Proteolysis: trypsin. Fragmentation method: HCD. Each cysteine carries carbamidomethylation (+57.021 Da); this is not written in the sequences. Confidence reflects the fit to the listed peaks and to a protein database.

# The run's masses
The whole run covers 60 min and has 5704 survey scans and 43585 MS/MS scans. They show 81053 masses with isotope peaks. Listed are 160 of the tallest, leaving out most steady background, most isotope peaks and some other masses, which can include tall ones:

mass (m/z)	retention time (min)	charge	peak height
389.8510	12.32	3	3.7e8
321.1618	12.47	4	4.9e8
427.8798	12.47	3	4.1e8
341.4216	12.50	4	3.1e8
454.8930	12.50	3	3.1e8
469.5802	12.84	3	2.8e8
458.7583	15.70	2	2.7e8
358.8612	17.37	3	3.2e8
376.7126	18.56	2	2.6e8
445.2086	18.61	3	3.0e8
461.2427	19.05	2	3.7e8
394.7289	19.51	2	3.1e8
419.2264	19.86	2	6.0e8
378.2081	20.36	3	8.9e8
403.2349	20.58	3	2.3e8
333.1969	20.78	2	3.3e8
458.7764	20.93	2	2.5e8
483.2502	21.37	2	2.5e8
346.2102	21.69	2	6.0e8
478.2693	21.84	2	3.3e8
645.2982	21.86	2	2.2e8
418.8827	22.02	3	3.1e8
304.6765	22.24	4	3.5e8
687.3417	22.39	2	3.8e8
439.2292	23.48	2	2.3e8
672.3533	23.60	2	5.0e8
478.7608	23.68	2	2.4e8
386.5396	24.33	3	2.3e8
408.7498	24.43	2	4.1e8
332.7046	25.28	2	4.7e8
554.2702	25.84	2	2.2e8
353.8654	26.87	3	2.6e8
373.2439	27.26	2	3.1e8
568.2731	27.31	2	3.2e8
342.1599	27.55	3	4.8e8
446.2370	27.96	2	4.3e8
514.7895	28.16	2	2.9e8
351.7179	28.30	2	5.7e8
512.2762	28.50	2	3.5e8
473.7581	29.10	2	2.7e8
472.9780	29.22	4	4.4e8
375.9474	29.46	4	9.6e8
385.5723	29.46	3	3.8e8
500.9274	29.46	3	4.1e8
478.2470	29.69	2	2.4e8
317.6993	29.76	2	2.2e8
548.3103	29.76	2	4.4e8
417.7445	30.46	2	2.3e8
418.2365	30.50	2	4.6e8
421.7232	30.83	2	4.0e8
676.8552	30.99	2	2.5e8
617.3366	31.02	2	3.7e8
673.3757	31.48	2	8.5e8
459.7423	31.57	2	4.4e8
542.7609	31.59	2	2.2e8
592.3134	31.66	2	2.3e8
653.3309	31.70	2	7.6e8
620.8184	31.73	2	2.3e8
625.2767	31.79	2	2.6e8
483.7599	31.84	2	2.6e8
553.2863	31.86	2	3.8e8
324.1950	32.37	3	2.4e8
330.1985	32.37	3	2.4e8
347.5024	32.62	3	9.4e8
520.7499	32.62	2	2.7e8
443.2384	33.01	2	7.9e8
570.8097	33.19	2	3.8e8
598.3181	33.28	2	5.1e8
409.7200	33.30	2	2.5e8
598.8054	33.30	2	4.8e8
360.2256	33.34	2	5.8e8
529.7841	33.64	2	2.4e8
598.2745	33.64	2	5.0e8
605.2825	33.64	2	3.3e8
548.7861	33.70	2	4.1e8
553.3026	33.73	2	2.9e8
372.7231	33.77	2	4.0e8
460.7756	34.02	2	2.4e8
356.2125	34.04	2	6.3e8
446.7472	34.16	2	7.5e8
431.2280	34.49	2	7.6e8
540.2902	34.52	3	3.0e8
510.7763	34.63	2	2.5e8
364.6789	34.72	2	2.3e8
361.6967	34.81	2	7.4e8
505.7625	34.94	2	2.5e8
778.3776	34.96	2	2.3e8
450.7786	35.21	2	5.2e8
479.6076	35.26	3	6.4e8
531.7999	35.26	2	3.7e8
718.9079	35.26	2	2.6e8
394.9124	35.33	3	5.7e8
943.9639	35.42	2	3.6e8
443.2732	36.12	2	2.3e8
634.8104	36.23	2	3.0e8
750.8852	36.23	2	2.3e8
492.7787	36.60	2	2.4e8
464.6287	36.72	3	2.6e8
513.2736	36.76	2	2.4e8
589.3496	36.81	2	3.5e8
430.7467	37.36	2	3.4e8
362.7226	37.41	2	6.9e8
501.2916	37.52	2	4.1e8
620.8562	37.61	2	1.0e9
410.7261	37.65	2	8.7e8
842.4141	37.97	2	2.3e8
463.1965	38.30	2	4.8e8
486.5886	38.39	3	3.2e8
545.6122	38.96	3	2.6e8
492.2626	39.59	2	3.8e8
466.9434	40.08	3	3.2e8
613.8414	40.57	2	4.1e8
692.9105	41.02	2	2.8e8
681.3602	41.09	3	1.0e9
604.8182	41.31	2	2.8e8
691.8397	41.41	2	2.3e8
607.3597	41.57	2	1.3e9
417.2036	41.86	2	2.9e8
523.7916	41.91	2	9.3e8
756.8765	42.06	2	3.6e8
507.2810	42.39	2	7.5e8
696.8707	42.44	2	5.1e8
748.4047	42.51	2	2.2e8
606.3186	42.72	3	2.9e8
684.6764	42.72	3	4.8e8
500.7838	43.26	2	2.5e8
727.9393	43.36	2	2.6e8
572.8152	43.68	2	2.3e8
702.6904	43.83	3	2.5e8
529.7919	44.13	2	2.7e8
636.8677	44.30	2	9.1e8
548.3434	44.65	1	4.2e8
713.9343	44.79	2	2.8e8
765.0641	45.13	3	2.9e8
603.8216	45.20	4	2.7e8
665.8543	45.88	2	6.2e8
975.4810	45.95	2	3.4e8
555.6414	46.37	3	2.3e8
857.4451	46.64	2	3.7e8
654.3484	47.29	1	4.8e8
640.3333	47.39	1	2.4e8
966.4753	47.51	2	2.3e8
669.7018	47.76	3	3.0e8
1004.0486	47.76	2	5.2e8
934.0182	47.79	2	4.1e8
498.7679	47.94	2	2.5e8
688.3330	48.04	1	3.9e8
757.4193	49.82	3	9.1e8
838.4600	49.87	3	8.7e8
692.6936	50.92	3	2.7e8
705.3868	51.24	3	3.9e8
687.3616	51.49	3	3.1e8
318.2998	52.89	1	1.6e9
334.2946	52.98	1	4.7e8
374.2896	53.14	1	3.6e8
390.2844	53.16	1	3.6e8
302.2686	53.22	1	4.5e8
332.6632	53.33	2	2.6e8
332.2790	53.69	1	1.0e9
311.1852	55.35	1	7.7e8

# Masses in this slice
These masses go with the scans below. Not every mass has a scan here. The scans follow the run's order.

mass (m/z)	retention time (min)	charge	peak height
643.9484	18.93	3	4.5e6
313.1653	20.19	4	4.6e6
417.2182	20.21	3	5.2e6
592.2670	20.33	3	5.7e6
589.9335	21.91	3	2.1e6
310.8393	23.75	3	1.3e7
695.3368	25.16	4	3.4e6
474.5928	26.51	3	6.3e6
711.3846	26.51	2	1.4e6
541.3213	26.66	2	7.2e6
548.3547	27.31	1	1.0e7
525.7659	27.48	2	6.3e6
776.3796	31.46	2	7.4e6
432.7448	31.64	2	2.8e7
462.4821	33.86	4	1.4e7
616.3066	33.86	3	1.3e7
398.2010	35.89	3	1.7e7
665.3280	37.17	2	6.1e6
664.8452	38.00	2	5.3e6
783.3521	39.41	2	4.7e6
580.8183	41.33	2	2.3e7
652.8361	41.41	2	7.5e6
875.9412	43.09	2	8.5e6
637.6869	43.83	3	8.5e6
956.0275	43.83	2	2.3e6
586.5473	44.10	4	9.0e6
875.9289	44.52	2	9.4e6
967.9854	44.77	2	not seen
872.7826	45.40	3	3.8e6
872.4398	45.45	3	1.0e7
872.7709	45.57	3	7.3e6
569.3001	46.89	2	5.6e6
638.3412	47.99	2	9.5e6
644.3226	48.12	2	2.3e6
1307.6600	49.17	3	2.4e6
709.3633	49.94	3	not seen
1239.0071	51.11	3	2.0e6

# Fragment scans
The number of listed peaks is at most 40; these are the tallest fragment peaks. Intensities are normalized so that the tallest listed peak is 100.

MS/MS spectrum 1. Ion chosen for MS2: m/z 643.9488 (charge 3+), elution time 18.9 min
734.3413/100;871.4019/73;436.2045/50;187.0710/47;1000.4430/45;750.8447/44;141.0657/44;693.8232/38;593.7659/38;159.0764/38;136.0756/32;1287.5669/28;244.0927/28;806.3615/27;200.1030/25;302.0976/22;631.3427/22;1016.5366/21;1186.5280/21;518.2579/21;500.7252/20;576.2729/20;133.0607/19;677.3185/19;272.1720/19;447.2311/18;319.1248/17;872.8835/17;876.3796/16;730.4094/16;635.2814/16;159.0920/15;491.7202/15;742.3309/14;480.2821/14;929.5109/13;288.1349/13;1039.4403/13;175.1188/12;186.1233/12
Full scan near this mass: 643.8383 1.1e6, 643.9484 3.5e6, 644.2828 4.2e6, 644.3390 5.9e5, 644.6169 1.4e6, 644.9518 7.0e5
Rank 1: ADDQNVTWEHGTEANSR
Reliability: very strong, 99%
Assigned peaks: 159.0764 [a2+] | 159.0920 [immonium W] | 175.1188 [y1+] | 187.0710 [b2+] | 244.0927 [int DQ] | 288.1349 [int TW] | 302.0976 [b3+] | 436.2045 [y8++] | 447.2311 [y4+] | 491.7202 [y9-H2O++] | 500.7252 [y9++] | 576.2729 [y5+] | 593.7659 [y10++] | 635.2814 [y11-H2O++] | 677.3185 [y6+] | 693.8232 [y12++] | 734.3413 [y7+] | 742.3309 [y13-NH3++] | 750.8447 [y13++] | 806.3615 [y14-NH3++] | 871.4019 [y8+] | 1000.4430 [y9+] | 1186.5280 [y10+] | 1287.5669 [y11+]

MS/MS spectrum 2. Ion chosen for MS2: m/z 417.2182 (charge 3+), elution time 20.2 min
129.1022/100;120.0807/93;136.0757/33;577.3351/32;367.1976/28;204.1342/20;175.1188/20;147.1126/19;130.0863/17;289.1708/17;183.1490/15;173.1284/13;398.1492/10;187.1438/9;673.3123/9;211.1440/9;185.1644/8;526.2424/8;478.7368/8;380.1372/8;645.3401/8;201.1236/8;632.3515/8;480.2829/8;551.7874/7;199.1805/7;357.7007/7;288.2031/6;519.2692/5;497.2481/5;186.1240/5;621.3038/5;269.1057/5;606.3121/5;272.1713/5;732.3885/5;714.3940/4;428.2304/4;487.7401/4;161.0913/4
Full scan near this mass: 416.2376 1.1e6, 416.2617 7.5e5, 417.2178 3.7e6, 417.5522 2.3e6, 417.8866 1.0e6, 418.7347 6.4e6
Rank 1: FKEMHPIYGK
Reliability: very strong, 99%
Assigned peaks: 120.0807 [immonium F] | 129.1022 [y1-H2O+] | 130.0863 [y1-NH3+] | 136.0757 [immonium Y] | 147.1126 [y1+] | 183.1490 [int PI-CO] | 186.1240 [y2-H2O+] | 204.1342 [y2+] | 211.1440 [int PI] | 269.1057 [int MH] | 289.1708 [y5++] | 357.7007 [y6++] | 367.1976 [y3+] | 380.1372 [int EMH-H2O] | 398.1492 [int EMH] | 478.7368 [y8-H2O++] | 480.2829 [y4+] | 487.7401 [y8++] | 526.2424 [int KEMH] | 551.7874 [y9++] | 577.3351 [y5+] | 673.3123 [b5+] | 714.3940 [y6+]

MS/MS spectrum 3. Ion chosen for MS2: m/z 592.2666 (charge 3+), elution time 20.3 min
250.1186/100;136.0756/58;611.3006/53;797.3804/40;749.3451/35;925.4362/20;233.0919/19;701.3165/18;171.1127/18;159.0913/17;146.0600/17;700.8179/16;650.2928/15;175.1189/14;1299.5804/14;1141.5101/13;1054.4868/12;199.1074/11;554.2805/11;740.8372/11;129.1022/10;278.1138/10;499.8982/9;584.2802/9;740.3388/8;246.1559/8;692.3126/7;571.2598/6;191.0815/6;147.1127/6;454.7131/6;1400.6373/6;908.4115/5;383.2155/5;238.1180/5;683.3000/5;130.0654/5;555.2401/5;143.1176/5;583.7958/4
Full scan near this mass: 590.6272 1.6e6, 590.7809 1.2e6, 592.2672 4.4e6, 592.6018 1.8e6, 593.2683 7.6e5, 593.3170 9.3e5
Rank 1: NYPTGTSEQWGGNHAR
Reliability: very strong, 99%
Assigned peaks: 136.0756 [immonium Y] | 159.0913 [immonium W] | 171.1127 [int PT-CO] | 175.1189 [y1+] | 199.1074 [int PT] | 246.1559 [y2+] | 250.1186 [a2+] | 278.1138 [b2+] | 383.2155 [y3+] | 454.7131 [y8-NH3++] | 499.8982 [y14+++] | 554.2805 [y5+] | 571.2598 [y10++] | 611.3006 [y6+] | 650.2928 [y12++] | 700.8179 [y13++] | 701.3165 [y13++ 13C] | 740.3388 [y14-H2O++] | 740.8372 [y14-NH3++] | 749.3451 [y14++] | 797.3804 [y7+] | 908.4115 [y8-NH3+] | 925.4362 [y8+] | 1054.4868 [y9+] | 1141.5101 [y10+] | 1299.5804 [y12+] | 1400.6373 [y13+]

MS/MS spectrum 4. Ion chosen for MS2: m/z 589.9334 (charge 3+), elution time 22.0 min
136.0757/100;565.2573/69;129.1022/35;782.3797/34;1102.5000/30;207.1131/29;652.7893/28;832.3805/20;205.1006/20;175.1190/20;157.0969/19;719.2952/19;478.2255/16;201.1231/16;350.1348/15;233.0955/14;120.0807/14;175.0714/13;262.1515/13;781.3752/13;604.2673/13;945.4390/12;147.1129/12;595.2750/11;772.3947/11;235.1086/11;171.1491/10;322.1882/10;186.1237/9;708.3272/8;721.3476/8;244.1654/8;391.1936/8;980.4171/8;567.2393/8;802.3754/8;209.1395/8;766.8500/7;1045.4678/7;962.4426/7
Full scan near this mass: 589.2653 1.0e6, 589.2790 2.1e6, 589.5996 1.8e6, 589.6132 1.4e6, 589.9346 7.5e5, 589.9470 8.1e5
Rank 1: YADIN(+0.98)GDGKIDAENDR selected as M+1
Reliability: strong, 90%
Assigned peaks: 136.0757 [immonium Y] | 175.1190 [y1+] | 207.1131 [a2+] | 235.1086 [b2+] | 350.1348 [b3+] | 595.2750 [y11++] | 604.2673 [y5+] | 652.7893 [y12++] | 719.2952 [y6+] | 766.8500 [y14++] | 832.3805 [y7+]

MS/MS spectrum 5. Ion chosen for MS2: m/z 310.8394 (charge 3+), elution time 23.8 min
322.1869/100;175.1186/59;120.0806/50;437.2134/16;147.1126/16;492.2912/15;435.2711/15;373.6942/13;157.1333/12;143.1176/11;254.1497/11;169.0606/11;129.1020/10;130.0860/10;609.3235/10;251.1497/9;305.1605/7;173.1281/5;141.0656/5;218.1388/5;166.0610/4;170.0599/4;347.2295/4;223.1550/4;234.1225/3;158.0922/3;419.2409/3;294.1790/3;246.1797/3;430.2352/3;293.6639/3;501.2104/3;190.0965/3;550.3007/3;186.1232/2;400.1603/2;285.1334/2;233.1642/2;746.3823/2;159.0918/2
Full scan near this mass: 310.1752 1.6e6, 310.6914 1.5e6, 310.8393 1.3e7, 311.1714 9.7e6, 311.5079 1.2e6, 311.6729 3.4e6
Rank 1: ALHFDTVK
Reliability: very strong, 99%
Assigned peaks: 120.0806 [immonium F] | 129.1020 [y1-H2O+] | 130.0860 [y1-NH3+] | 147.1126 [y1+] | 157.1333 [a2+] | 223.1550 [int LH-CO] | 246.1797 [y2+] | 251.1497 [int LH] | 285.1334 [int HF] | 322.1869 [b3+] | 347.2295 [y3+] | 373.6942 [y6++] | 400.1603 [int HFD] | 430.2352 [y7++] | 501.2104 [int HFDT] | 609.3235 [y5+] | 746.3823 [y6+]

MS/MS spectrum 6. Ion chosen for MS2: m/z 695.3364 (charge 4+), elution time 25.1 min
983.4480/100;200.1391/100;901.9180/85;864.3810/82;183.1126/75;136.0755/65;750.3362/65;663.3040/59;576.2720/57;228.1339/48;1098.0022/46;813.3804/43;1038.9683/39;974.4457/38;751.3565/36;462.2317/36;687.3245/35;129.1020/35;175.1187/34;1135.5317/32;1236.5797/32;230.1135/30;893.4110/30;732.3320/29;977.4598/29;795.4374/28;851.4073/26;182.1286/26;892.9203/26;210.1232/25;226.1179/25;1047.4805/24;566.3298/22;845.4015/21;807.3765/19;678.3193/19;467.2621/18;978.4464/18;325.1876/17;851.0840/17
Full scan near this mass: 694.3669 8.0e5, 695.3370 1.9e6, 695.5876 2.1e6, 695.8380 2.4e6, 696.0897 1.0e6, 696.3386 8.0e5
Rank 1: QVIGSVTQYGEDKHTGTLNSSNSAER
Reliability: very strong, 99%
Assigned peaks: 136.0755 [immonium Y] | 175.1187 [y1+] | 200.1391 [a2+] | 210.1232 [b2-H2O+] | 228.1339 [b2+] | 230.1135 [int TQ] | 462.2317 [y4+] | 467.2621 [b5-H2O+] | 566.3298 [b6-H2O+] | 576.2720 [y5+] | 663.3040 [y6+] | 678.3193 [y13-H2O++] | 687.3245 [y13++] | 732.3320 [y20+++] | 750.3362 [y7+] | 795.4374 [b8-H2O+] | 813.3804 [y23+++] | 864.3810 [y8+] | 892.9203 [b17-NH3++] | 893.4110 [y17-NH3++] | 901.9180 [y17++] | 974.4457 [y18-H2O++] | 977.4598 [y9+] | 983.4480 [y18++] | 1038.9683 [y19-NH3++] | 1047.4805 [y19++] | 1098.0022 [y20++] | 1135.5317 [y11+] | 1236.5797 [y12+]

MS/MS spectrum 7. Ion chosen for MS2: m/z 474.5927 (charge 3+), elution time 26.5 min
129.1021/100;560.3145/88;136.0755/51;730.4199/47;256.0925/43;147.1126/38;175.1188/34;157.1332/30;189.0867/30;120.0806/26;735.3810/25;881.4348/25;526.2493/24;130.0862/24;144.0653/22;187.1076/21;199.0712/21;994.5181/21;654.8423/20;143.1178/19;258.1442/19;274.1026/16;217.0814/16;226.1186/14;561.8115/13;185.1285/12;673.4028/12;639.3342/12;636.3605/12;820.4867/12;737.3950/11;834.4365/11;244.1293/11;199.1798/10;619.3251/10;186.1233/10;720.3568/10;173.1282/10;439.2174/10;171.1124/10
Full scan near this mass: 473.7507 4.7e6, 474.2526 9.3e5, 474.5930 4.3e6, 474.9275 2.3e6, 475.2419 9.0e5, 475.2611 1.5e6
Rank 1: IADKLNQLSYEK
Reliability: very strong, 99%
Assigned peaks: 129.1021 [y1-H2O+] | 130.0862 [y1-NH3+] | 136.0755 [immonium Y] | 147.1126 [y1+] | 157.1332 [a2+] | 185.1285 [b2+] | 258.1442 [y2-H2O+] | 439.2174 [y3+] | 526.2493 [y4+] | 561.8115 [y9++] | 619.3251 [y10++] | 639.3342 [y5+] | 654.8423 [y11++] | 881.4348 [y7+] | 994.5181 [y8+]

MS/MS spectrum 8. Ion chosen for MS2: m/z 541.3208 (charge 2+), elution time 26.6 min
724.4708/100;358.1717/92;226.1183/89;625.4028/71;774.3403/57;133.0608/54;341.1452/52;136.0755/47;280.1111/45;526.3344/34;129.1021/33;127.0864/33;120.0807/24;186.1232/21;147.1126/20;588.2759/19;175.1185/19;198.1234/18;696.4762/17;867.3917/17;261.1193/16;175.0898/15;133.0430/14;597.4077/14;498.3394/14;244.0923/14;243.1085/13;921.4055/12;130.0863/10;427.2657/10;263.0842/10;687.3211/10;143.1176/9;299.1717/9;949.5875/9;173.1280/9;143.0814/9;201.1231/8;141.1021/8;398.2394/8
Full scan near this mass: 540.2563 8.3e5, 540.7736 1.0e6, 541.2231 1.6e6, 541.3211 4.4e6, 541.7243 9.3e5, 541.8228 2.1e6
Rank 1: KGQLVVVPQN
Reliability: very strong, 99%
Assigned peaks: 133.0608 [y1+] | 186.1232 [b2+] | 198.1234 [int PQ-CO] | 226.1183 [int PQ] | 243.1085 [y2-H2O+] | 244.0923 [y2-NH3+] | 261.1193 [y2+] | 299.1717 [int GQL] | 341.1452 [y3-NH3+] | 358.1717 [y3+] | 398.2394 [int GQLV] | 427.2657 [b4+] | 498.3394 [a5+] | 526.3344 [b5+] | 597.4077 [a6+] | 625.4028 [b6+] | 696.4762 [a7+] | 724.4708 [b7+] | 949.5875 [b9+]

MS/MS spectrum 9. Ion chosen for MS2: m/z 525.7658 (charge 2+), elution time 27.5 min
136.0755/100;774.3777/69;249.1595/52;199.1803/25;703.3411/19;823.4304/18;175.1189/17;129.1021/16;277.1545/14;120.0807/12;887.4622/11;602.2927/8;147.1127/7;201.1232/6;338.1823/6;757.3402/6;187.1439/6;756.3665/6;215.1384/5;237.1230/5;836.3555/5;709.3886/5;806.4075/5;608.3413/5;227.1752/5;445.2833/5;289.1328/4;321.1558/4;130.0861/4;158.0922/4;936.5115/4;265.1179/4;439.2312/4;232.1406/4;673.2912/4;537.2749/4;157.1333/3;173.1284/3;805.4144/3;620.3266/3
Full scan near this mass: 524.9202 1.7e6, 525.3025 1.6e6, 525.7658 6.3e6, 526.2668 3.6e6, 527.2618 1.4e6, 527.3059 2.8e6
Rank 1: YLATYTYR
Reliability: very strong, 99%
Assigned peaks: 136.0755 [immonium Y] | 158.0922 [y1-NH3+] | 175.1189 [y1+] | 237.1230 [int TY-CO] | 249.1595 [a2+] | 265.1179 [int TY] | 277.1545 [b2+] | 321.1558 [y2-NH3+] | 338.1823 [y2+] | 439.2312 [y3+] | 602.2927 [y4+] | 703.3411 [y5+] | 756.3665 [y6-H2O+] | 774.3777 [y6+] | 887.4622 [y7+]

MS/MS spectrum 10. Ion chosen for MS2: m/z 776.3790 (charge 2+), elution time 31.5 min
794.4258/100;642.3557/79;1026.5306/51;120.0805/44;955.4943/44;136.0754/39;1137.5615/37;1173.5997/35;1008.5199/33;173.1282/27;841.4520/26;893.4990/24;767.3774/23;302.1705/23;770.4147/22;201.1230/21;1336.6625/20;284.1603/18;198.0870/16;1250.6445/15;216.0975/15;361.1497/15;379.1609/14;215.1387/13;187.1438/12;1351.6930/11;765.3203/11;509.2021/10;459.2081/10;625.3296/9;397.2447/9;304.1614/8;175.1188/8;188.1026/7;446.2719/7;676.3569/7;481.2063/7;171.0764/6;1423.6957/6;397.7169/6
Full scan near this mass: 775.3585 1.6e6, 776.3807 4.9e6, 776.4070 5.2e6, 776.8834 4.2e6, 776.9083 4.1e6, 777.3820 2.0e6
Rank 1: QSYFANAQPLQRE
Reliability: very strong, 99%
Assigned peaks: 120.0805 [immonium F] | 136.0754 [immonium Y] | 188.1026 [a2+] | 198.0870 [b2-H2O+] | 216.0975 [b2+] | 304.1614 [y2+] | 361.1497 [b3-H2O+] | 379.1609 [b3+] | 509.2021 [b4-NH3+] | 625.3296 [y5-NH3+] | 642.3557 [y5+] | 765.3203 [b7-NH3+] | 767.3774 [parent-H2O++] | 770.4147 [y6+] | 841.4520 [y7+] | 955.4943 [y8+] | 1008.5199 [y9-H2O+] | 1026.5306 [y9+] | 1173.5997 [y10+] | 1336.6625 [y11+] | 1423.6957 [y12+]

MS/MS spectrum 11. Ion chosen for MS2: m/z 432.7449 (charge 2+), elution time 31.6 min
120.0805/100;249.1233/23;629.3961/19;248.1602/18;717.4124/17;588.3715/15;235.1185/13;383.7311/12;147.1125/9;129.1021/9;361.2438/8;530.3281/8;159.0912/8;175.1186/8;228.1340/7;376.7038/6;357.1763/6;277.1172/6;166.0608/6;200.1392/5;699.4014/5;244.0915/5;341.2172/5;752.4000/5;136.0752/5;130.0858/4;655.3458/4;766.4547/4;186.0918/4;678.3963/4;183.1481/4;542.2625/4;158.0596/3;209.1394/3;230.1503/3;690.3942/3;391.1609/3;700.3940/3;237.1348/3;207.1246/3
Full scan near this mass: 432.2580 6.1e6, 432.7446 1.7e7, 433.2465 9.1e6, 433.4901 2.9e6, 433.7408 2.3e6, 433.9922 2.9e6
Rank 1: FENLLTK
Reliability: weak, 45%
Alternative assignments: FENLITK (weak, 45%)
Assigned peaks for the leading candidate: 120.0805 [immonium F] | 129.1021 [y1-H2O+] | 130.0858 [y1-NH3+] | 147.1125 [y1+] | 200.1392 [int NL-CO] | 228.1340 [int NL] | 230.1503 [y2-H2O+] | 244.0915 [int EN] | 248.1602 [y2+] | 249.1233 [a2+] | 277.1172 [b2+] | 341.2172 [int NLL] | 357.1763 [int ENL] | 361.2438 [y3+] | 391.1609 [b3+] | 588.3715 [y5+] | 699.4014 [y6-H2O+] | 717.4124 [y6+]

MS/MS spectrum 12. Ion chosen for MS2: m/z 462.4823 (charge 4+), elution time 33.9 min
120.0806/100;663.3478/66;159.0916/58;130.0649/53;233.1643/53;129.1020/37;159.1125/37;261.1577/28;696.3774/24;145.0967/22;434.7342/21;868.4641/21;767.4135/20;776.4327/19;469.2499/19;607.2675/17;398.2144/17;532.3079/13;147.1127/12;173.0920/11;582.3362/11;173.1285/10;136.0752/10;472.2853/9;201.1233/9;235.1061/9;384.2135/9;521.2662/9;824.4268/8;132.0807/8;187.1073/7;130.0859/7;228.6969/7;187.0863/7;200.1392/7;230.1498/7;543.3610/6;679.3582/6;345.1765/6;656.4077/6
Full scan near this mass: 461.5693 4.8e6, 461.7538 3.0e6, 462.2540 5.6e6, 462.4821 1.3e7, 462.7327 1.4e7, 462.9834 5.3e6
Rank 1: TKDFDWSVTANLAHNK
Reliability: very strong, 99%
Assigned peaks: 120.0806 [immonium F] | 129.1020 [y1-H2O+] | 130.0859 [y1-NH3+] | 147.1127 [y1+] | 159.0916 [immonium W] | 159.1125 [int SV-CO] | 173.0920 [b3++] | 173.1285 [int VT-CO] | 187.1073 [int SV] | 201.1233 [int VT] | 230.1498 [b2+] | 261.1577 [y2+] | 345.1765 [b3+] | 384.2135 [y7++] | 398.2144 [y3+] | 434.7342 [y8++] | 469.2499 [y4+] | 582.3362 [y5+] | 607.2675 [b5+] | 679.3582 [y6-NH3+] | 696.3774 [y6+] | 767.4135 [y7+] | 868.4641 [y8+]

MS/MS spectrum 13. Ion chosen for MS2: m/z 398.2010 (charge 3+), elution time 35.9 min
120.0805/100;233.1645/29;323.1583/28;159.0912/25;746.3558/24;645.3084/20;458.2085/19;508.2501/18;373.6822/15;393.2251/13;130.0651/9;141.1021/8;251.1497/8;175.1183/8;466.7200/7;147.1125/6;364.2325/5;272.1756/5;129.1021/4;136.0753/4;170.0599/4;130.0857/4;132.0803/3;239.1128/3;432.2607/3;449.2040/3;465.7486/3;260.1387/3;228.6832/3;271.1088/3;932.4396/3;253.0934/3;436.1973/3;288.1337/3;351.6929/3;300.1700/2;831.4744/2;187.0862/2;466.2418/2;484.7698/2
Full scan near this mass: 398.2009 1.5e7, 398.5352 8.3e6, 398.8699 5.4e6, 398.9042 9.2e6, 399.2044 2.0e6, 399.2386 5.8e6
Rank 1: FIWTHDAFR
Reliability: very strong, 99%
Assigned peaks: 120.0805 [immonium F] | 159.0912 [immonium W] | 175.1183 [y1+] | 233.1645 [a2+] | 239.1128 [int TH] | 253.0934 [int HD] | 260.1387 [int WT-CO] | 272.1756 [int IW-CO] | 288.1337 [int WT] | 300.1700 [int IW] | 323.1583 [y5++] | 373.6822 [y6++] | 393.2251 [y3+] | 458.2085 [y7-NH3++] | 466.7200 [y7++] | 508.2501 [y4+] | 645.3084 [y5+] | 746.3558 [y6+] | 932.4396 [y7+]

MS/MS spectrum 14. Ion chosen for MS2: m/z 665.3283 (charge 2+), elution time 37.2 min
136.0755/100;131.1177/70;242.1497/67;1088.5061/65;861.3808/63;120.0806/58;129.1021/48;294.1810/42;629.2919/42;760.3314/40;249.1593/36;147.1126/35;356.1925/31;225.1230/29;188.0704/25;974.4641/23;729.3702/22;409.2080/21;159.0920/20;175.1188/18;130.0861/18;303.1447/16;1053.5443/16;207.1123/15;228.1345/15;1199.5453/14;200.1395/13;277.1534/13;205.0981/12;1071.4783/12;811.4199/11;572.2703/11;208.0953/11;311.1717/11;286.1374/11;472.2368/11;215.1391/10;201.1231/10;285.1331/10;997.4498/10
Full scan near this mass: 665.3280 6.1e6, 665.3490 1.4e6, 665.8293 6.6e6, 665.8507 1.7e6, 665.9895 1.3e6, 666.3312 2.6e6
Rank 1: LQNLTMGYDFK
Reliability: very strong, 99%
Assigned peaks: 120.0806 [immonium F] | 129.1021 [y1-H2O+] | 130.0861 [y1-NH3+] | 136.0755 [immonium Y] | 147.1126 [y1+] | 200.1395 [int NL-CO] | 215.1391 [int LT] | 225.1230 [b2-NH3+] | 228.1345 [int NL] | 242.1497 [b2+] | 277.1534 [y2-NH3+] | 294.1810 [y2+] | 356.1925 [b3+] | 409.2080 [y3+] | 572.2703 [y4+] | 629.2919 [y5+] | 760.3314 [y6+] | 861.3808 [y7+] | 974.4641 [y8+] | 1071.4783 [y9-NH3+] | 1088.5061 [y9+] | 1199.5453 [y10-NH3+]

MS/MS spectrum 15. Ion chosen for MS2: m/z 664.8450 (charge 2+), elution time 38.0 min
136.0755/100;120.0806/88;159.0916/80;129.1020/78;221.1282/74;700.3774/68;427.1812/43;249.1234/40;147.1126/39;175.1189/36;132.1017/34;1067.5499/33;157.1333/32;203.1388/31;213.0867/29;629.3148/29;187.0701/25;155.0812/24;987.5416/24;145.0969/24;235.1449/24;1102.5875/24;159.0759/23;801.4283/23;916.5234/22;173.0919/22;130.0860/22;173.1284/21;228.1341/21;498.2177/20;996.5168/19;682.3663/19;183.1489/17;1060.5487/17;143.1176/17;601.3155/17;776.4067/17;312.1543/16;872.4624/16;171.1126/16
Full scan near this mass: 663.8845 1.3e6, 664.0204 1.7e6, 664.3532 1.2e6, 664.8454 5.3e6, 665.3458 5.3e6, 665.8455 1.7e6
Rank 1: ATWNKVPDVDAI
Reliability: strong, 90%
Assigned peaks: 132.1017 [y1+] | 145.0969 [a2+] | 155.0812 [b2-H2O+] | 159.0916 [immonium W] | 173.0919 [b2+] | 203.1388 [y2+] | 312.1543 [int VPD] | 427.1812 [int PDVD] | 498.2177 [int PDVDA] | 629.3148 [y6+] | 682.3663 [b6-H2O+] | 700.3774 [b6+]

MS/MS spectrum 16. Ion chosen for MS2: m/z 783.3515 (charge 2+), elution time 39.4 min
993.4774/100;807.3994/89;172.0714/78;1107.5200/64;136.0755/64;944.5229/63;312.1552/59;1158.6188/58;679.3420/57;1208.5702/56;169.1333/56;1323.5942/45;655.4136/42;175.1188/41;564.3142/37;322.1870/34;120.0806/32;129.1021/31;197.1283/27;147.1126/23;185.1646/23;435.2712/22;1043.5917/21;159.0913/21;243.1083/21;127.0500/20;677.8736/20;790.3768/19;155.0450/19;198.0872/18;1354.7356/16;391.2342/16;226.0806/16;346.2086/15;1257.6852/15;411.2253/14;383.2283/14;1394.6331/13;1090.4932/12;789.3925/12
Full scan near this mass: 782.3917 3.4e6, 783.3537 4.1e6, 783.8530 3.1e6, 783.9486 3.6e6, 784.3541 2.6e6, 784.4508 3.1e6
Rank 1: GNADTNWQDEIFR
Reliability: very strong, 99%
Assigned peaks: 120.0806 [immonium F] | 155.0450 [b2-NH3+] | 159.0913 [immonium W] | 172.0714 [b2+] | 175.1188 [y1+] | 226.0806 [b3-NH3+] | 243.1083 [b3+] | 322.1870 [y2+] | 435.2712 [y3+] | 564.3142 [y4+] | 679.3420 [y5+] | 789.3925 [y6-H2O+] | 790.3768 [y6-NH3+] | 807.3994 [y6+] | 993.4774 [y7+] | 1090.4932 [y8-NH3+] | 1107.5200 [y8+] | 1208.5702 [y9+] | 1323.5942 [y10+] | 1394.6331 [y11+]

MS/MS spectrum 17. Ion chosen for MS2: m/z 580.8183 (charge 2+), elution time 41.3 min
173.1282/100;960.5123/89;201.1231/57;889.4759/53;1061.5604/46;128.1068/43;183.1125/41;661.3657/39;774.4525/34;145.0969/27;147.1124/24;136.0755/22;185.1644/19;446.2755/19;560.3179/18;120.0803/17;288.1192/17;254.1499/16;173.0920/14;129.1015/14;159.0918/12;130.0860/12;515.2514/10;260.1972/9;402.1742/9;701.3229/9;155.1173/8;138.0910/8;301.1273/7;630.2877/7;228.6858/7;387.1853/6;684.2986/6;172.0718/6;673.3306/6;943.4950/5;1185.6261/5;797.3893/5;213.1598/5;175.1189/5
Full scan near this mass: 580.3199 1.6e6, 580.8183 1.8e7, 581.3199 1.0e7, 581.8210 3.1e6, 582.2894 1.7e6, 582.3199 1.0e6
Rank 1: VTADLTNWLK
Reliability: very strong, 99%
Assigned peaks: 129.1015 [y1-H2O+] | 130.0860 [y1-NH3+] | 145.0969 [int TA-CO] | 147.1124 [y1+] | 159.0918 [immonium W] | 173.0920 [int TA] | 173.1282 [a2+] | 183.1125 [b2-H2O+] | 201.1231 [b2+] | 254.1499 [b3-H2O+] | 260.1972 [y2+] | 288.1192 [int TAD] | 301.1273 [int NW] | 387.1853 [b4+] | 402.1742 [int TNW] | 446.2755 [y3+] | 560.3179 [y4+] | 661.3657 [y5+] | 774.4525 [y6+] | 889.4759 [y7+] | 943.4950 [y8-NH3+] | 960.5123 [y8+] | 1061.5604 [y9+]

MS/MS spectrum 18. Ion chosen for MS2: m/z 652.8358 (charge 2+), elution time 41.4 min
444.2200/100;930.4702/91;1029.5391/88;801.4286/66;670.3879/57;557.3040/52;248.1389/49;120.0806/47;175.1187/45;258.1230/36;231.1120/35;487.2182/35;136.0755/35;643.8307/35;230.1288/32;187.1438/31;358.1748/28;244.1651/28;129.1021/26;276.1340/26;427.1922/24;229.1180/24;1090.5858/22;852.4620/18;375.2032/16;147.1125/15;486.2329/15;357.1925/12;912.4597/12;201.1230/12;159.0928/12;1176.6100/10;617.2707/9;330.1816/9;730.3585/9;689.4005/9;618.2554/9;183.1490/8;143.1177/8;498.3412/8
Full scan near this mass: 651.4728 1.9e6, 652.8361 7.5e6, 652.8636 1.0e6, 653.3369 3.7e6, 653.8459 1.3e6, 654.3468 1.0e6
Rank 1: QFVEMLLPGDR
Reliability: very strong, 99%
Assigned peaks: 120.0806 [immonium F] | 175.1187 [y1+] | 201.1230 [int VE-CO] | 229.1180 [int VE] | 248.1389 [a2+] | 258.1230 [b2-H2O+] | 276.1340 [b2+] | 357.1925 [b3-H2O+] | 358.1748 [b3-NH3+] | 375.2032 [b3+] | 427.1922 [y4-NH3+] | 444.2200 [y4+] | 486.2329 [b4-H2O+] | 487.2182 [b4-NH3+] | 557.3040 [y5+] | 617.2707 [b5-H2O+] | 618.2554 [b5-NH3+] | 643.8307 [parent-H2O++] | 670.3879 [y6+] | 730.3585 [b6-H2O+] | 801.4286 [y7+] | 912.4597 [y8-H2O+] | 930.4702 [y8+] | 1029.5391 [y9+] | 1176.6100 [y10+]

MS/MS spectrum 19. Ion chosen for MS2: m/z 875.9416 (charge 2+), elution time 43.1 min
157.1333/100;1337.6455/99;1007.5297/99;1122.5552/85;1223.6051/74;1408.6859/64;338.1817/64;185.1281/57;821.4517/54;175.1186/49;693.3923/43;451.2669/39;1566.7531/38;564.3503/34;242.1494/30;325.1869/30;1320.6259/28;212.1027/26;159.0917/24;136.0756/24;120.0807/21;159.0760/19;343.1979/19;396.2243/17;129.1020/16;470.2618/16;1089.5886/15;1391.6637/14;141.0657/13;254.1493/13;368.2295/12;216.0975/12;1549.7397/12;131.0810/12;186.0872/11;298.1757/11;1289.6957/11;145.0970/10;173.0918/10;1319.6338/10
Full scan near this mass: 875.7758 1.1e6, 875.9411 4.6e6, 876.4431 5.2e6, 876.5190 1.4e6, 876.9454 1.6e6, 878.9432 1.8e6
Rank 1: no reliable match

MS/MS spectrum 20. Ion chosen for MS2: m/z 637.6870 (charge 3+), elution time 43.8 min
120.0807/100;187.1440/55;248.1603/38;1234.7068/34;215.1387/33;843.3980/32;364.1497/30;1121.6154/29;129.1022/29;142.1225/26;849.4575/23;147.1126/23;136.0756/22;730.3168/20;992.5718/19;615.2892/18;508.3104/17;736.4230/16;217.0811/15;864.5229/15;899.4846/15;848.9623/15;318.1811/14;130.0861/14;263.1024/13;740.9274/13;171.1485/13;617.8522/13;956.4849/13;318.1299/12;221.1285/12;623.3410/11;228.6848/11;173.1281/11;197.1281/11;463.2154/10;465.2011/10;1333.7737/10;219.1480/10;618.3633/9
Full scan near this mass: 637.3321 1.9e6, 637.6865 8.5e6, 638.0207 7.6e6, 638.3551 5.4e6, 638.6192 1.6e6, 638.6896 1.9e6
Rank 1: ITTDFVLEQKLDFITK
Reliability: very strong, 99%
Assigned peaks: 120.0807 [immonium F] | 129.1022 [y1-H2O+] | 130.0861 [y1-NH3+] | 147.1126 [y1+] | 187.1440 [a2+] | 197.1281 [b2-H2O+] | 215.1387 [b2+] | 217.0811 [int TD] | 248.1603 [y2+] | 263.1024 [int DF] | 318.1299 [int TTD] | 364.1497 [int TDF] | 463.2154 [int TDFV] | 465.2011 [int TTDF] | 508.3104 [y4+] | 617.8522 [y10++] | 623.3410 [y5+] | 736.4230 [y6+] | 740.9274 [y12++] | 848.9623 [y14++] | 849.4575 [y14++ 13C] | 864.5229 [y7+] | 899.4846 [y15++] | 992.5718 [y8+] | 1121.6154 [y9+] | 1234.7068 [y10+] | 1333.7737 [y11+]

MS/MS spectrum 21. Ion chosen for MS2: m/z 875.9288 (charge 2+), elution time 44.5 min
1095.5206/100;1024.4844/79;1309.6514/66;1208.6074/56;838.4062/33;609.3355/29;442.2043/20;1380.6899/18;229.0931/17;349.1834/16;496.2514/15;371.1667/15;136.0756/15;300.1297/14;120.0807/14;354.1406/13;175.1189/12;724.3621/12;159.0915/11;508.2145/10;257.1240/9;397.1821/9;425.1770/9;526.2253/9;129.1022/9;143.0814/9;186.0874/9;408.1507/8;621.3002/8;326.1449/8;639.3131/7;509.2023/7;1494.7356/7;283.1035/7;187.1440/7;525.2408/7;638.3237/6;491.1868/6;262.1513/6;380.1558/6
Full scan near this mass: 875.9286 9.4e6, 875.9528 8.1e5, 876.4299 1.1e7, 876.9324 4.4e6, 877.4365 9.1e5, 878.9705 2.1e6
Rank 1: no reliable match

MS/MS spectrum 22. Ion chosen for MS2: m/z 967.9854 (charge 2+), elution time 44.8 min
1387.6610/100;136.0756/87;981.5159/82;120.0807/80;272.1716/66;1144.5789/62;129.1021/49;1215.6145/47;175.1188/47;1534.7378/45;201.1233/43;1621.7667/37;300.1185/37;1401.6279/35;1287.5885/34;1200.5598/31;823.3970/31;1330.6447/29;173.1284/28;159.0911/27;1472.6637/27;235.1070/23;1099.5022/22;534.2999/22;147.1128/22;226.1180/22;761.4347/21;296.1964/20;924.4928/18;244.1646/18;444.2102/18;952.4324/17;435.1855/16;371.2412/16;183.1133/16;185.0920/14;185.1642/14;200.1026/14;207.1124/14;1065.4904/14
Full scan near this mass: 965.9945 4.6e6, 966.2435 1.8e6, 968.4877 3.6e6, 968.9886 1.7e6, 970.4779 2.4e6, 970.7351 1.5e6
Rank 1: ISLSFGDAYGYQVYVPR
Reliability: very strong, 99%
Assigned peaks: 120.0807 [immonium F] | 136.0756 [immonium Y] | 173.1284 [a2+] | 175.1188 [y1+] | 183.1133 [b2-H2O+] | 201.1233 [b2+] | 207.1124 [int SF-CO] | 235.1070 [int SF] | 272.1716 [y2+] | 296.1964 [b3-H2O+] | 371.2412 [y3+] | 534.2999 [y4+] | 761.4347 [y6+] | 924.4928 [y7+] | 981.5159 [y8+] | 1144.5789 [y9+] | 1215.6145 [y10+] | 1330.6447 [y11+] | 1387.6610 [y12+] | 1534.7378 [y13+] | 1621.7667 [y14+]

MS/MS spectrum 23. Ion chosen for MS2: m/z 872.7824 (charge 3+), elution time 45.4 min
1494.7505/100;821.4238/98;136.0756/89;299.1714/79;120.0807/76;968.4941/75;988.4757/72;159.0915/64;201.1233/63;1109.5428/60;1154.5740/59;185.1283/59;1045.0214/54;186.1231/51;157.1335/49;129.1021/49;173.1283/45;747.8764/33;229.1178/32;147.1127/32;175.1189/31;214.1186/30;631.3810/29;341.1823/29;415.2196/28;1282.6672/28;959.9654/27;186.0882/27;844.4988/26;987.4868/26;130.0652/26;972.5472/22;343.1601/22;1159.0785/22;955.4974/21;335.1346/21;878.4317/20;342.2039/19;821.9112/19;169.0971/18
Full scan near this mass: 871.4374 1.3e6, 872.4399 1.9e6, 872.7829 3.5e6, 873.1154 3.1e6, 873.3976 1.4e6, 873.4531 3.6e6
Rank 1: IANVELGYNFPDKWFGGYVNGVR selected as M+1
Reliability: strong, 90%
Assigned peaks: 120.0807 [immonium F] | 136.0756 [immonium Y] | 157.1335 [a2+] | 159.0915 [immonium W] | 175.1189 [y1+] | 185.1283 [b2+] | 186.0882 [int AN] | 186.1231 [int NV-CO] | 201.1233 [int VE-CO] | 214.1186 [int NV] | 229.1178 [int VE] | 299.1714 [b3+] | 335.1346 [int GYN] | 341.1823 [int PDK] | 342.2039 [int VEL] | 343.1601 [int NVE] | 747.8764 [y13++] | 821.4238 [y8+] | 878.4317 [y15++] | 959.9654 [y16++] | 968.4941 [y9+] | 988.4757 [y17++] | 1045.0214 [y18++] | 1109.5428 [y19++] | 1154.5740 [y10+] | 1159.0785 [y20++] | 1282.6672 [y11+] | 1494.7505 [y13+]

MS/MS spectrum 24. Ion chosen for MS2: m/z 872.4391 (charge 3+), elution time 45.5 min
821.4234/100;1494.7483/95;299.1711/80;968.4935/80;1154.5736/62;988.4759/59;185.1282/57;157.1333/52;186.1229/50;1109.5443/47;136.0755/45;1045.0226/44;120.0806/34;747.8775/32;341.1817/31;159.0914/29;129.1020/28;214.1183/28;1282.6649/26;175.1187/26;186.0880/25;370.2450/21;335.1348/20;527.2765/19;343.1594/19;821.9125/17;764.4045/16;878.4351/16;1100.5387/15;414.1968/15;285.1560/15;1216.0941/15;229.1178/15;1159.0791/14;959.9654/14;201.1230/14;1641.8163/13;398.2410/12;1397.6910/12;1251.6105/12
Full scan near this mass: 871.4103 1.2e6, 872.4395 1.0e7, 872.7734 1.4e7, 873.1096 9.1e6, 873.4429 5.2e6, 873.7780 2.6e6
Rank 1: IANVELGYNFPDKWFGGYVNGVR
Reliability: very strong, 99%
Assigned peaks: 120.0806 [immonium F] | 136.0755 [immonium Y] | 157.1333 [a2+] | 159.0914 [immonium W] | 175.1187 [y1+] | 185.1282 [b2+] | 186.0880 [int AN] | 186.1229 [int NV-CO] | 201.1230 [int VE-CO] | 214.1183 [int NV] | 229.1178 [int VE] | 285.1560 [int ANV] | 299.1711 [b3+] | 335.1348 [int GYN] | 341.1817 [int PDK] | 343.1594 [int NVE] | 370.2450 [a4+] | 398.2410 [b4+] | 414.1968 [int ANVE] | 527.2765 [b5+] | 747.8775 [y13++] | 764.4045 [y7+] | 821.4234 [y8+] | 878.4351 [y15++] | 959.9654 [y16++] | 968.4935 [y9+] | 988.4759 [y17++] | 1045.0226 [y18++] | 1100.5387 [y19-H2O++] | 1109.5443 [y19++] | 1154.5736 [y10+] | 1159.0791 [y20++] | 1216.0941 [y21++] | 1251.6105 [y22++] | 1282.6649 [y11+] | 1397.6910 [y12+] | 1494.7483 [y13+] | 1641.8163 [y14+]

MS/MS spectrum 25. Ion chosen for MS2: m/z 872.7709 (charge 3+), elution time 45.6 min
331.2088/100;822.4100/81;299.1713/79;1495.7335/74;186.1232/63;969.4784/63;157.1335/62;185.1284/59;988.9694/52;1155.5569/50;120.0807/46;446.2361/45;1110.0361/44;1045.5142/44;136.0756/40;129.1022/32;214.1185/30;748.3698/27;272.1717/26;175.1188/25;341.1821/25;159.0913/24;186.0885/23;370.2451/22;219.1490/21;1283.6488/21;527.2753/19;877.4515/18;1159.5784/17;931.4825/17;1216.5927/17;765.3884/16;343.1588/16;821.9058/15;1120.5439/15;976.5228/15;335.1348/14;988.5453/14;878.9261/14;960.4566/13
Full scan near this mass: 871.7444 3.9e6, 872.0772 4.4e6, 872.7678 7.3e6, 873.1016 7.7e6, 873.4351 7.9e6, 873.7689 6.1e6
Compared with scan 24, this peptide measures about 1.00 Da heavier. Shared peaks include that scan's b2+, b3+ and y1+. Moved by the same mass: that scan's y7+ to 765.3884, y8+ to 822.4100, y9+ to 969.4784, y10+ to 1155.5569, y11+ to 1283.6488.
Rank 1: IANVELGYNFPDKWFGGYVN(+0.98)GVR
Reliability: very strong, 99%
Assigned peaks: 120.0807 [immonium F] | 136.0756 [immonium Y] | 157.1335 [a2+] | 159.0913 [immonium W] | 175.1188 [y1+] | 185.1284 [b2+] | 186.0885 [int AN] | 186.1232 [int NV-CO] | 214.1185 [int NV] | 299.1713 [b3+] | 331.2088 [y3+] | 335.1348 [int GYN] | 341.1821 [int PDK] | 343.1588 [int NVE] | 446.2361 [y4+] | 748.3698 [y13++] | 765.3884 [y7+] | 821.9058 [y14++] | 822.4100 [y8+] | 878.9261 [y15++] | 960.4566 [y16++] | 969.4784 [y9+] | 988.9694 [y17++] | 1045.5142 [y18++] | 1110.0361 [y19++] | 1155.5569 [y10+] | 1216.5927 [y21++] | 1283.6488 [y11+] | 1495.7335 [y13+]

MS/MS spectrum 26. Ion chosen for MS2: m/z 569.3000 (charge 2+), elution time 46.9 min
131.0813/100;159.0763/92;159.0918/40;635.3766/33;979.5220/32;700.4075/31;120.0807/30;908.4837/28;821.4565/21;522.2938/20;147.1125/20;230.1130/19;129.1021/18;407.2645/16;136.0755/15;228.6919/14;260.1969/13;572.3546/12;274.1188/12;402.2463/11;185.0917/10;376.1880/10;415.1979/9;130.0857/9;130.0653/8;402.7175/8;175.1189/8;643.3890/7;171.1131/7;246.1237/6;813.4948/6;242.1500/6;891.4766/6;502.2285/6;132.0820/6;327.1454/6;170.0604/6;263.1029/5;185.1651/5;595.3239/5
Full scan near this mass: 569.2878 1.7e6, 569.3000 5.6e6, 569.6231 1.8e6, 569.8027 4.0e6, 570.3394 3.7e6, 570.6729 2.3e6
Rank 1: SAASWLDFLK
Reliability: very strong, 99%
Assigned peaks: 120.0807 [immonium F] | 129.1021 [y1-H2O+] | 130.0857 [y1-NH3+] | 131.0813 [a2+] | 147.1125 [y1+] | 159.0763 [b2+] | 159.0918 [immonium W] | 230.1130 [b3+] | 246.1237 [int SW-CO] | 260.1969 [y2+] | 263.1029 [int DF] | 274.1188 [int SW] | 376.1880 [int LDF] | 402.7175 [y6-NH3++] | 407.2645 [y3+] | 415.1979 [int WLD] | 502.2285 [int SWLD] | 522.2938 [y4+] | 635.3766 [y5+] | 821.4565 [y6+] | 908.4837 [y7+] | 979.5220 [y8+]

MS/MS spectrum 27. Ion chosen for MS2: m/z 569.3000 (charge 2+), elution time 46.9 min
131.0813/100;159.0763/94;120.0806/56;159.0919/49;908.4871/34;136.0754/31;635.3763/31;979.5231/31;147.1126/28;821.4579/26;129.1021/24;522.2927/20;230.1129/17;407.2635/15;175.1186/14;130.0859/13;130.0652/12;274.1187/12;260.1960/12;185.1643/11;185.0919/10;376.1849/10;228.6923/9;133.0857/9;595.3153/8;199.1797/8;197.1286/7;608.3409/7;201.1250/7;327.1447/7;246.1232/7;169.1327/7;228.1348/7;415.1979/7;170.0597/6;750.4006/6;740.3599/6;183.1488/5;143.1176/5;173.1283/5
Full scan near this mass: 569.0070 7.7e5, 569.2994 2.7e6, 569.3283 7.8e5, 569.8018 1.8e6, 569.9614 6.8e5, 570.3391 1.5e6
The same precursor as scan 26 and at about the same time. The peaks in common include scan 26's y1+, y2+, y3+, y4+, y5+, y6+, y7+ and y8+.
Rank 1: SAASWLDFLK
Reliability: very strong, 99%
Assigned peaks: 120.0806 [immonium F] | 129.1021 [y1-H2O+] | 130.0859 [y1-NH3+] | 131.0813 [a2+] | 147.1126 [y1+] | 159.0763 [b2+] | 159.0919 [immonium W] | 230.1129 [b3+] | 246.1232 [int SW-CO] | 260.1960 [y2+] | 274.1187 [int SW] | 376.1849 [int LDF] | 407.2635 [y3+] | 415.1979 [int WLD] | 522.2927 [y4+] | 635.3763 [y5+] | 821.4579 [y6+] | 908.4871 [y7+] | 979.5231 [y8+]

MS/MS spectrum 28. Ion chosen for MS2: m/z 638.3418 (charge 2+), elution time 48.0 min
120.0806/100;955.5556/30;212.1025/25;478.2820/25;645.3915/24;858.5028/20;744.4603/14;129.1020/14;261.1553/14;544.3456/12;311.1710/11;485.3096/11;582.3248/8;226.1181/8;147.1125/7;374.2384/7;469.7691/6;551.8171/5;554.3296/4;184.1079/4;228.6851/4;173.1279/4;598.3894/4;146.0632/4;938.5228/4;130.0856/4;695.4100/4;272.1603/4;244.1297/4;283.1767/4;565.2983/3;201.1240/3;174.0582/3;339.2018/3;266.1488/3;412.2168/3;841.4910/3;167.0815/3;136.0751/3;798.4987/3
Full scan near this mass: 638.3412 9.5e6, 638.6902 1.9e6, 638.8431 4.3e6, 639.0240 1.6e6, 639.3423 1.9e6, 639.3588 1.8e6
Rank 1: (+42.01)-MFPNVTGLLNK
Reliability: very strong, 99%
Assigned peaks: 120.0806 [immonium F] | 129.1020 [y1-H2O+] | 130.0856 [y1-NH3+] | 146.0632 [a1+] | 147.1125 [y1+] | 173.1279 [int VT-CO] | 174.0582 [b1+] | 184.1079 [int PN-CO] | 201.1240 [int VT] | 212.1025 [int PN] | 244.1297 [y2-NH3+] | 261.1553 [y2+] | 272.1603 [int TGL] | 311.1710 [int PNV] | 374.2384 [y3+] | 412.2168 [int PNVT] | 469.7691 [y9-NH3++] | 478.2820 [y9++] | 544.3456 [y5+] | 551.8171 [y10++] | 582.3248 [int PNVTGL] | 645.3915 [y6+] | 744.4603 [y7+] | 858.5028 [y8+] | 938.5228 [y9-NH3+] | 955.5556 [y9+]

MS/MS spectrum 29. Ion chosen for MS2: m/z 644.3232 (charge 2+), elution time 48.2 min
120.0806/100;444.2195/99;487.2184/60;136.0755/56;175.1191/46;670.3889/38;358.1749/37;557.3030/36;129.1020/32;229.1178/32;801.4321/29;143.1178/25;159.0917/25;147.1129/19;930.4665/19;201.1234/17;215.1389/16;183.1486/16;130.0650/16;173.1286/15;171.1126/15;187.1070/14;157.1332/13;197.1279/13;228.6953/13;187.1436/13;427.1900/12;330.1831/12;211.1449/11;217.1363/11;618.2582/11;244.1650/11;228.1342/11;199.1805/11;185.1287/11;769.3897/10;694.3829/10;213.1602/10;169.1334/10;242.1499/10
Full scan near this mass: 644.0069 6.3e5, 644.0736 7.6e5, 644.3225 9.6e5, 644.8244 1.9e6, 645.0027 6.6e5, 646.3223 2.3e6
Compared with scan 18, this peptide measures about 17.03 Da lighter. The peaks in common include scan 18's y1+, y4+, y5+, y6+, y7+ and y8+. Shifted by that mass: that scan's b3+ to 358.1749.
Rank 1: (-17.03)-QFVEMLLPGDR
Reliability: very strong, 99%
Assigned peaks: 120.0806 [immonium F] | 175.1191 [y1+] | 183.1486 [int LP-CO] | 201.1234 [int VE-CO] | 211.1449 [int LP] | 229.1178 [int VE] | 330.1831 [a3+] | 358.1749 [b3+] | 427.1900 [y4-NH3+] | 444.2195 [y4+] | 487.2184 [b4+] | 557.3030 [y5+] | 618.2582 [b5+] | 670.3889 [y6+] | 801.4321 [y7+] | 930.4665 [y8+]

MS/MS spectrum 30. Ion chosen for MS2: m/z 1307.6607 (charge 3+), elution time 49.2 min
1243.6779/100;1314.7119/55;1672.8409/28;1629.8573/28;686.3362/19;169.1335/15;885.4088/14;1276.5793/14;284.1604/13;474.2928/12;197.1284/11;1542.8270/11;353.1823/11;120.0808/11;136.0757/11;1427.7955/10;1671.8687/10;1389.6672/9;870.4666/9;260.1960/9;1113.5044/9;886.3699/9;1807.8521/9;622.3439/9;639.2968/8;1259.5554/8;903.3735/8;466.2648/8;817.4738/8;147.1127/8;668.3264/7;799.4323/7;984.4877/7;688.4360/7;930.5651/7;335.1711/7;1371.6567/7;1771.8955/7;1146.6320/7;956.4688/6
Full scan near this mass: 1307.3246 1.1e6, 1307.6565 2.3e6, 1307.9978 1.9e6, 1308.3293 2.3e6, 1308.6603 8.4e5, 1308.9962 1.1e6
Rank 1: GGGSLSQDNSPLYIVDGFPVSSISDIAPSEIETIDVLK selected as M+1
Reliability: strong, 90%
Assigned peaks: 120.0808 [immonium F] | 136.0757 [immonium Y] | 147.1127 [y1+] | 169.1335 [int PV-CO] | 197.1284 [int PV] | 260.1960 [y2+] | 284.1604 [int PVS] | 474.2928 [y4+] | 622.3439 [y11++] | 817.4738 [y7+] | 903.3735 [b10+] | 1113.5044 [b12+] | 1146.6320 [y10+] | 1243.6779 [y11+] | 1259.5554 [b13-NH3+] | 1276.5793 [b13+] | 1314.7119 [y12+] | 1371.6567 [b14-H2O+] | 1389.6672 [b14+] | 1427.7955 [y13+] | 1542.8270 [y14+] | 1629.8573 [y15+] | 1807.8521 [b18+]

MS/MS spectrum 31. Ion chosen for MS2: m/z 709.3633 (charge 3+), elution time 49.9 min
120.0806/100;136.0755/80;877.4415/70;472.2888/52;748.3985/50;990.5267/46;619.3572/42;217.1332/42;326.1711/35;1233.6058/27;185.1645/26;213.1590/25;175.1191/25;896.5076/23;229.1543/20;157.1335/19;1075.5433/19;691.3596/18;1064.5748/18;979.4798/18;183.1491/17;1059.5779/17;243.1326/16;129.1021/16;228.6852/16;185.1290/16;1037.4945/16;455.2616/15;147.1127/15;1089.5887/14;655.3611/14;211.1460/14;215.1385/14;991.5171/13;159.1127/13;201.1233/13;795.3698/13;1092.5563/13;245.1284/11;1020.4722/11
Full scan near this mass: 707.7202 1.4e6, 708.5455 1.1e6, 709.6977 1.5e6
Rank 1: FTNSPTFLEVLEEFPSLR
Reliability: strong, 90%
Assigned peaks: 120.0806 [immonium F] | 175.1191 [y1+] | 185.1645 [int VL-CO] | 201.1233 [int SL] | 213.1590 [int VL] | 215.1385 [int LE-CO] | 217.1332 [int FP-CO] | 243.1326 [int LE] | 245.1284 [int FP] | 455.2616 [y4-NH3+] | 472.2888 [y4+] | 619.3572 [y5+] | 748.3985 [y6+] | 795.3698 [b7+] | 877.4415 [y7+] | 990.5267 [y8+] | 1020.4722 [b9-NH3+] | 1037.4945 [b9+] | 1089.5887 [y9+]

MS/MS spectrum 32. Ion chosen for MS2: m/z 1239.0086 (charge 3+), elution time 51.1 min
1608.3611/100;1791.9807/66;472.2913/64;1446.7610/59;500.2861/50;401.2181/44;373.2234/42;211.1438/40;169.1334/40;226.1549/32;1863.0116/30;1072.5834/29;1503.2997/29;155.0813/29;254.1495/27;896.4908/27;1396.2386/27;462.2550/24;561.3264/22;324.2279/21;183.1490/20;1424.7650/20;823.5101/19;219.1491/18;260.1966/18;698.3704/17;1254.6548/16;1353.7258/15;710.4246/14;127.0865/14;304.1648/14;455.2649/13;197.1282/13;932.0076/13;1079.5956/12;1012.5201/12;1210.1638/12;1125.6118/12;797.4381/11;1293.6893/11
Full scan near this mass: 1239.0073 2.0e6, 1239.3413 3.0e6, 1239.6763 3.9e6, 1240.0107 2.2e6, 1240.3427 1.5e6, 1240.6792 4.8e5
Rank 1: VFGPVPLITGTDVSQLEVAPSSVKDVYELIVSDLK
Reliability: strong, 90%
Assigned peaks: 127.0865 [int GP-CO] | 155.0813 [int GP] | 169.1334 [int PV-CO] | 183.1490 [int PL-CO] | 197.1282 [int PV] | 211.1438 [int PL] | 219.1491 [a2+] | 254.1495 [int GPV] | 260.1966 [y2+] | 304.1648 [b3+] | 324.2279 [int PLI] | 373.2234 [a4+] | 401.2181 [b4+] | 462.2550 [y4+] | 472.2913 [a5+] | 500.2861 [b5+] | 561.3264 [y5+] | 710.4246 [b7+] | 823.5101 [b8+] | 896.4908 [y16++] | 932.0076 [y17++] | 1079.5956 [y9+] | 1210.1638 [y22++] | 1293.6893 [y11+] | 1396.2386 [y26++] | 1446.7610 [y27++] | 1503.2997 [y28++] | 1608.3611 [y30++] | 1791.9807 [y16+] | 1863.0116 [y17+]

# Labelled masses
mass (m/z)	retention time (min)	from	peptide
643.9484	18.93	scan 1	ADDQNVTWEHGTEANSR
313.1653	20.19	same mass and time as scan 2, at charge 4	FKEMHPIYGK
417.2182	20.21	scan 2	FKEMHPIYGK
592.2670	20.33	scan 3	NYPTGTSEQWGGNHAR
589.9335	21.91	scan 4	YADIN(+0.98)GDGKIDAENDR selected as M+1
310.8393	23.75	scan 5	ALHFDTVK
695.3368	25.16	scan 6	QVIGSVTQYGEDKHTGTLNSSNSAER
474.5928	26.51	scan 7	IADKLNQLSYEK
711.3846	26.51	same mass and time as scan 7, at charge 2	IADKLNQLSYEK
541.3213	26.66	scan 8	KGQLVVVPQN
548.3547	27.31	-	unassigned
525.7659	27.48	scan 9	YLATYTYR
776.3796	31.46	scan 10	QSYFANAQPLQRE
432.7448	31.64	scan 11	FENLLTK (I or L uncertain)
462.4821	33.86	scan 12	TKDFDWSVTANLAHNK
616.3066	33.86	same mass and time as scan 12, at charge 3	TKDFDWSVTANLAHNK
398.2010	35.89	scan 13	FIWTHDAFR
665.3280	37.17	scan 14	LQNLTMGYDFK
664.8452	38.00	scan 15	ATWNKVPDVDAI
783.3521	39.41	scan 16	GNADTNWQDEIFR
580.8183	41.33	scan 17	VTADLTNWLK
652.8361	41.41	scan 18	QFVEMLLPGDR
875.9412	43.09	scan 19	unassigned
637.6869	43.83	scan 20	ITTDFVLEQKLDFITK
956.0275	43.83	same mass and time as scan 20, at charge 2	ITTDFVLEQKLDFITK
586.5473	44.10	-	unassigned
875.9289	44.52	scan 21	unassigned
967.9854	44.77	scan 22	ISLSFGDAYGYQVYVPR
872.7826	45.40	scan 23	IANVELGYNFPDKWFGGYVNGVR selected as M+1
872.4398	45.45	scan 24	IANVELGYNFPDKWFGGYVNGVR
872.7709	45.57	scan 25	IANVELGYNFPDKWFGGYVN(+0.98)GVR
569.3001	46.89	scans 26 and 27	SAASWLDFLK
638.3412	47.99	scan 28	(+42.01)-MFPNVTGLLNK
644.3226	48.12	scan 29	(-17.03)-QFVEMLLPGDR
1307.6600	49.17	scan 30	GGGSLSQDNSPLYIVDGFPVSSISDIAPSEIETIDVLK selected as M+1
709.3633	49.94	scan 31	FTNSPTFLEVLEEFPSLR
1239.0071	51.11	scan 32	VFGPVPLITGTDVSQLEVAPSSVKDVYELIVSDLK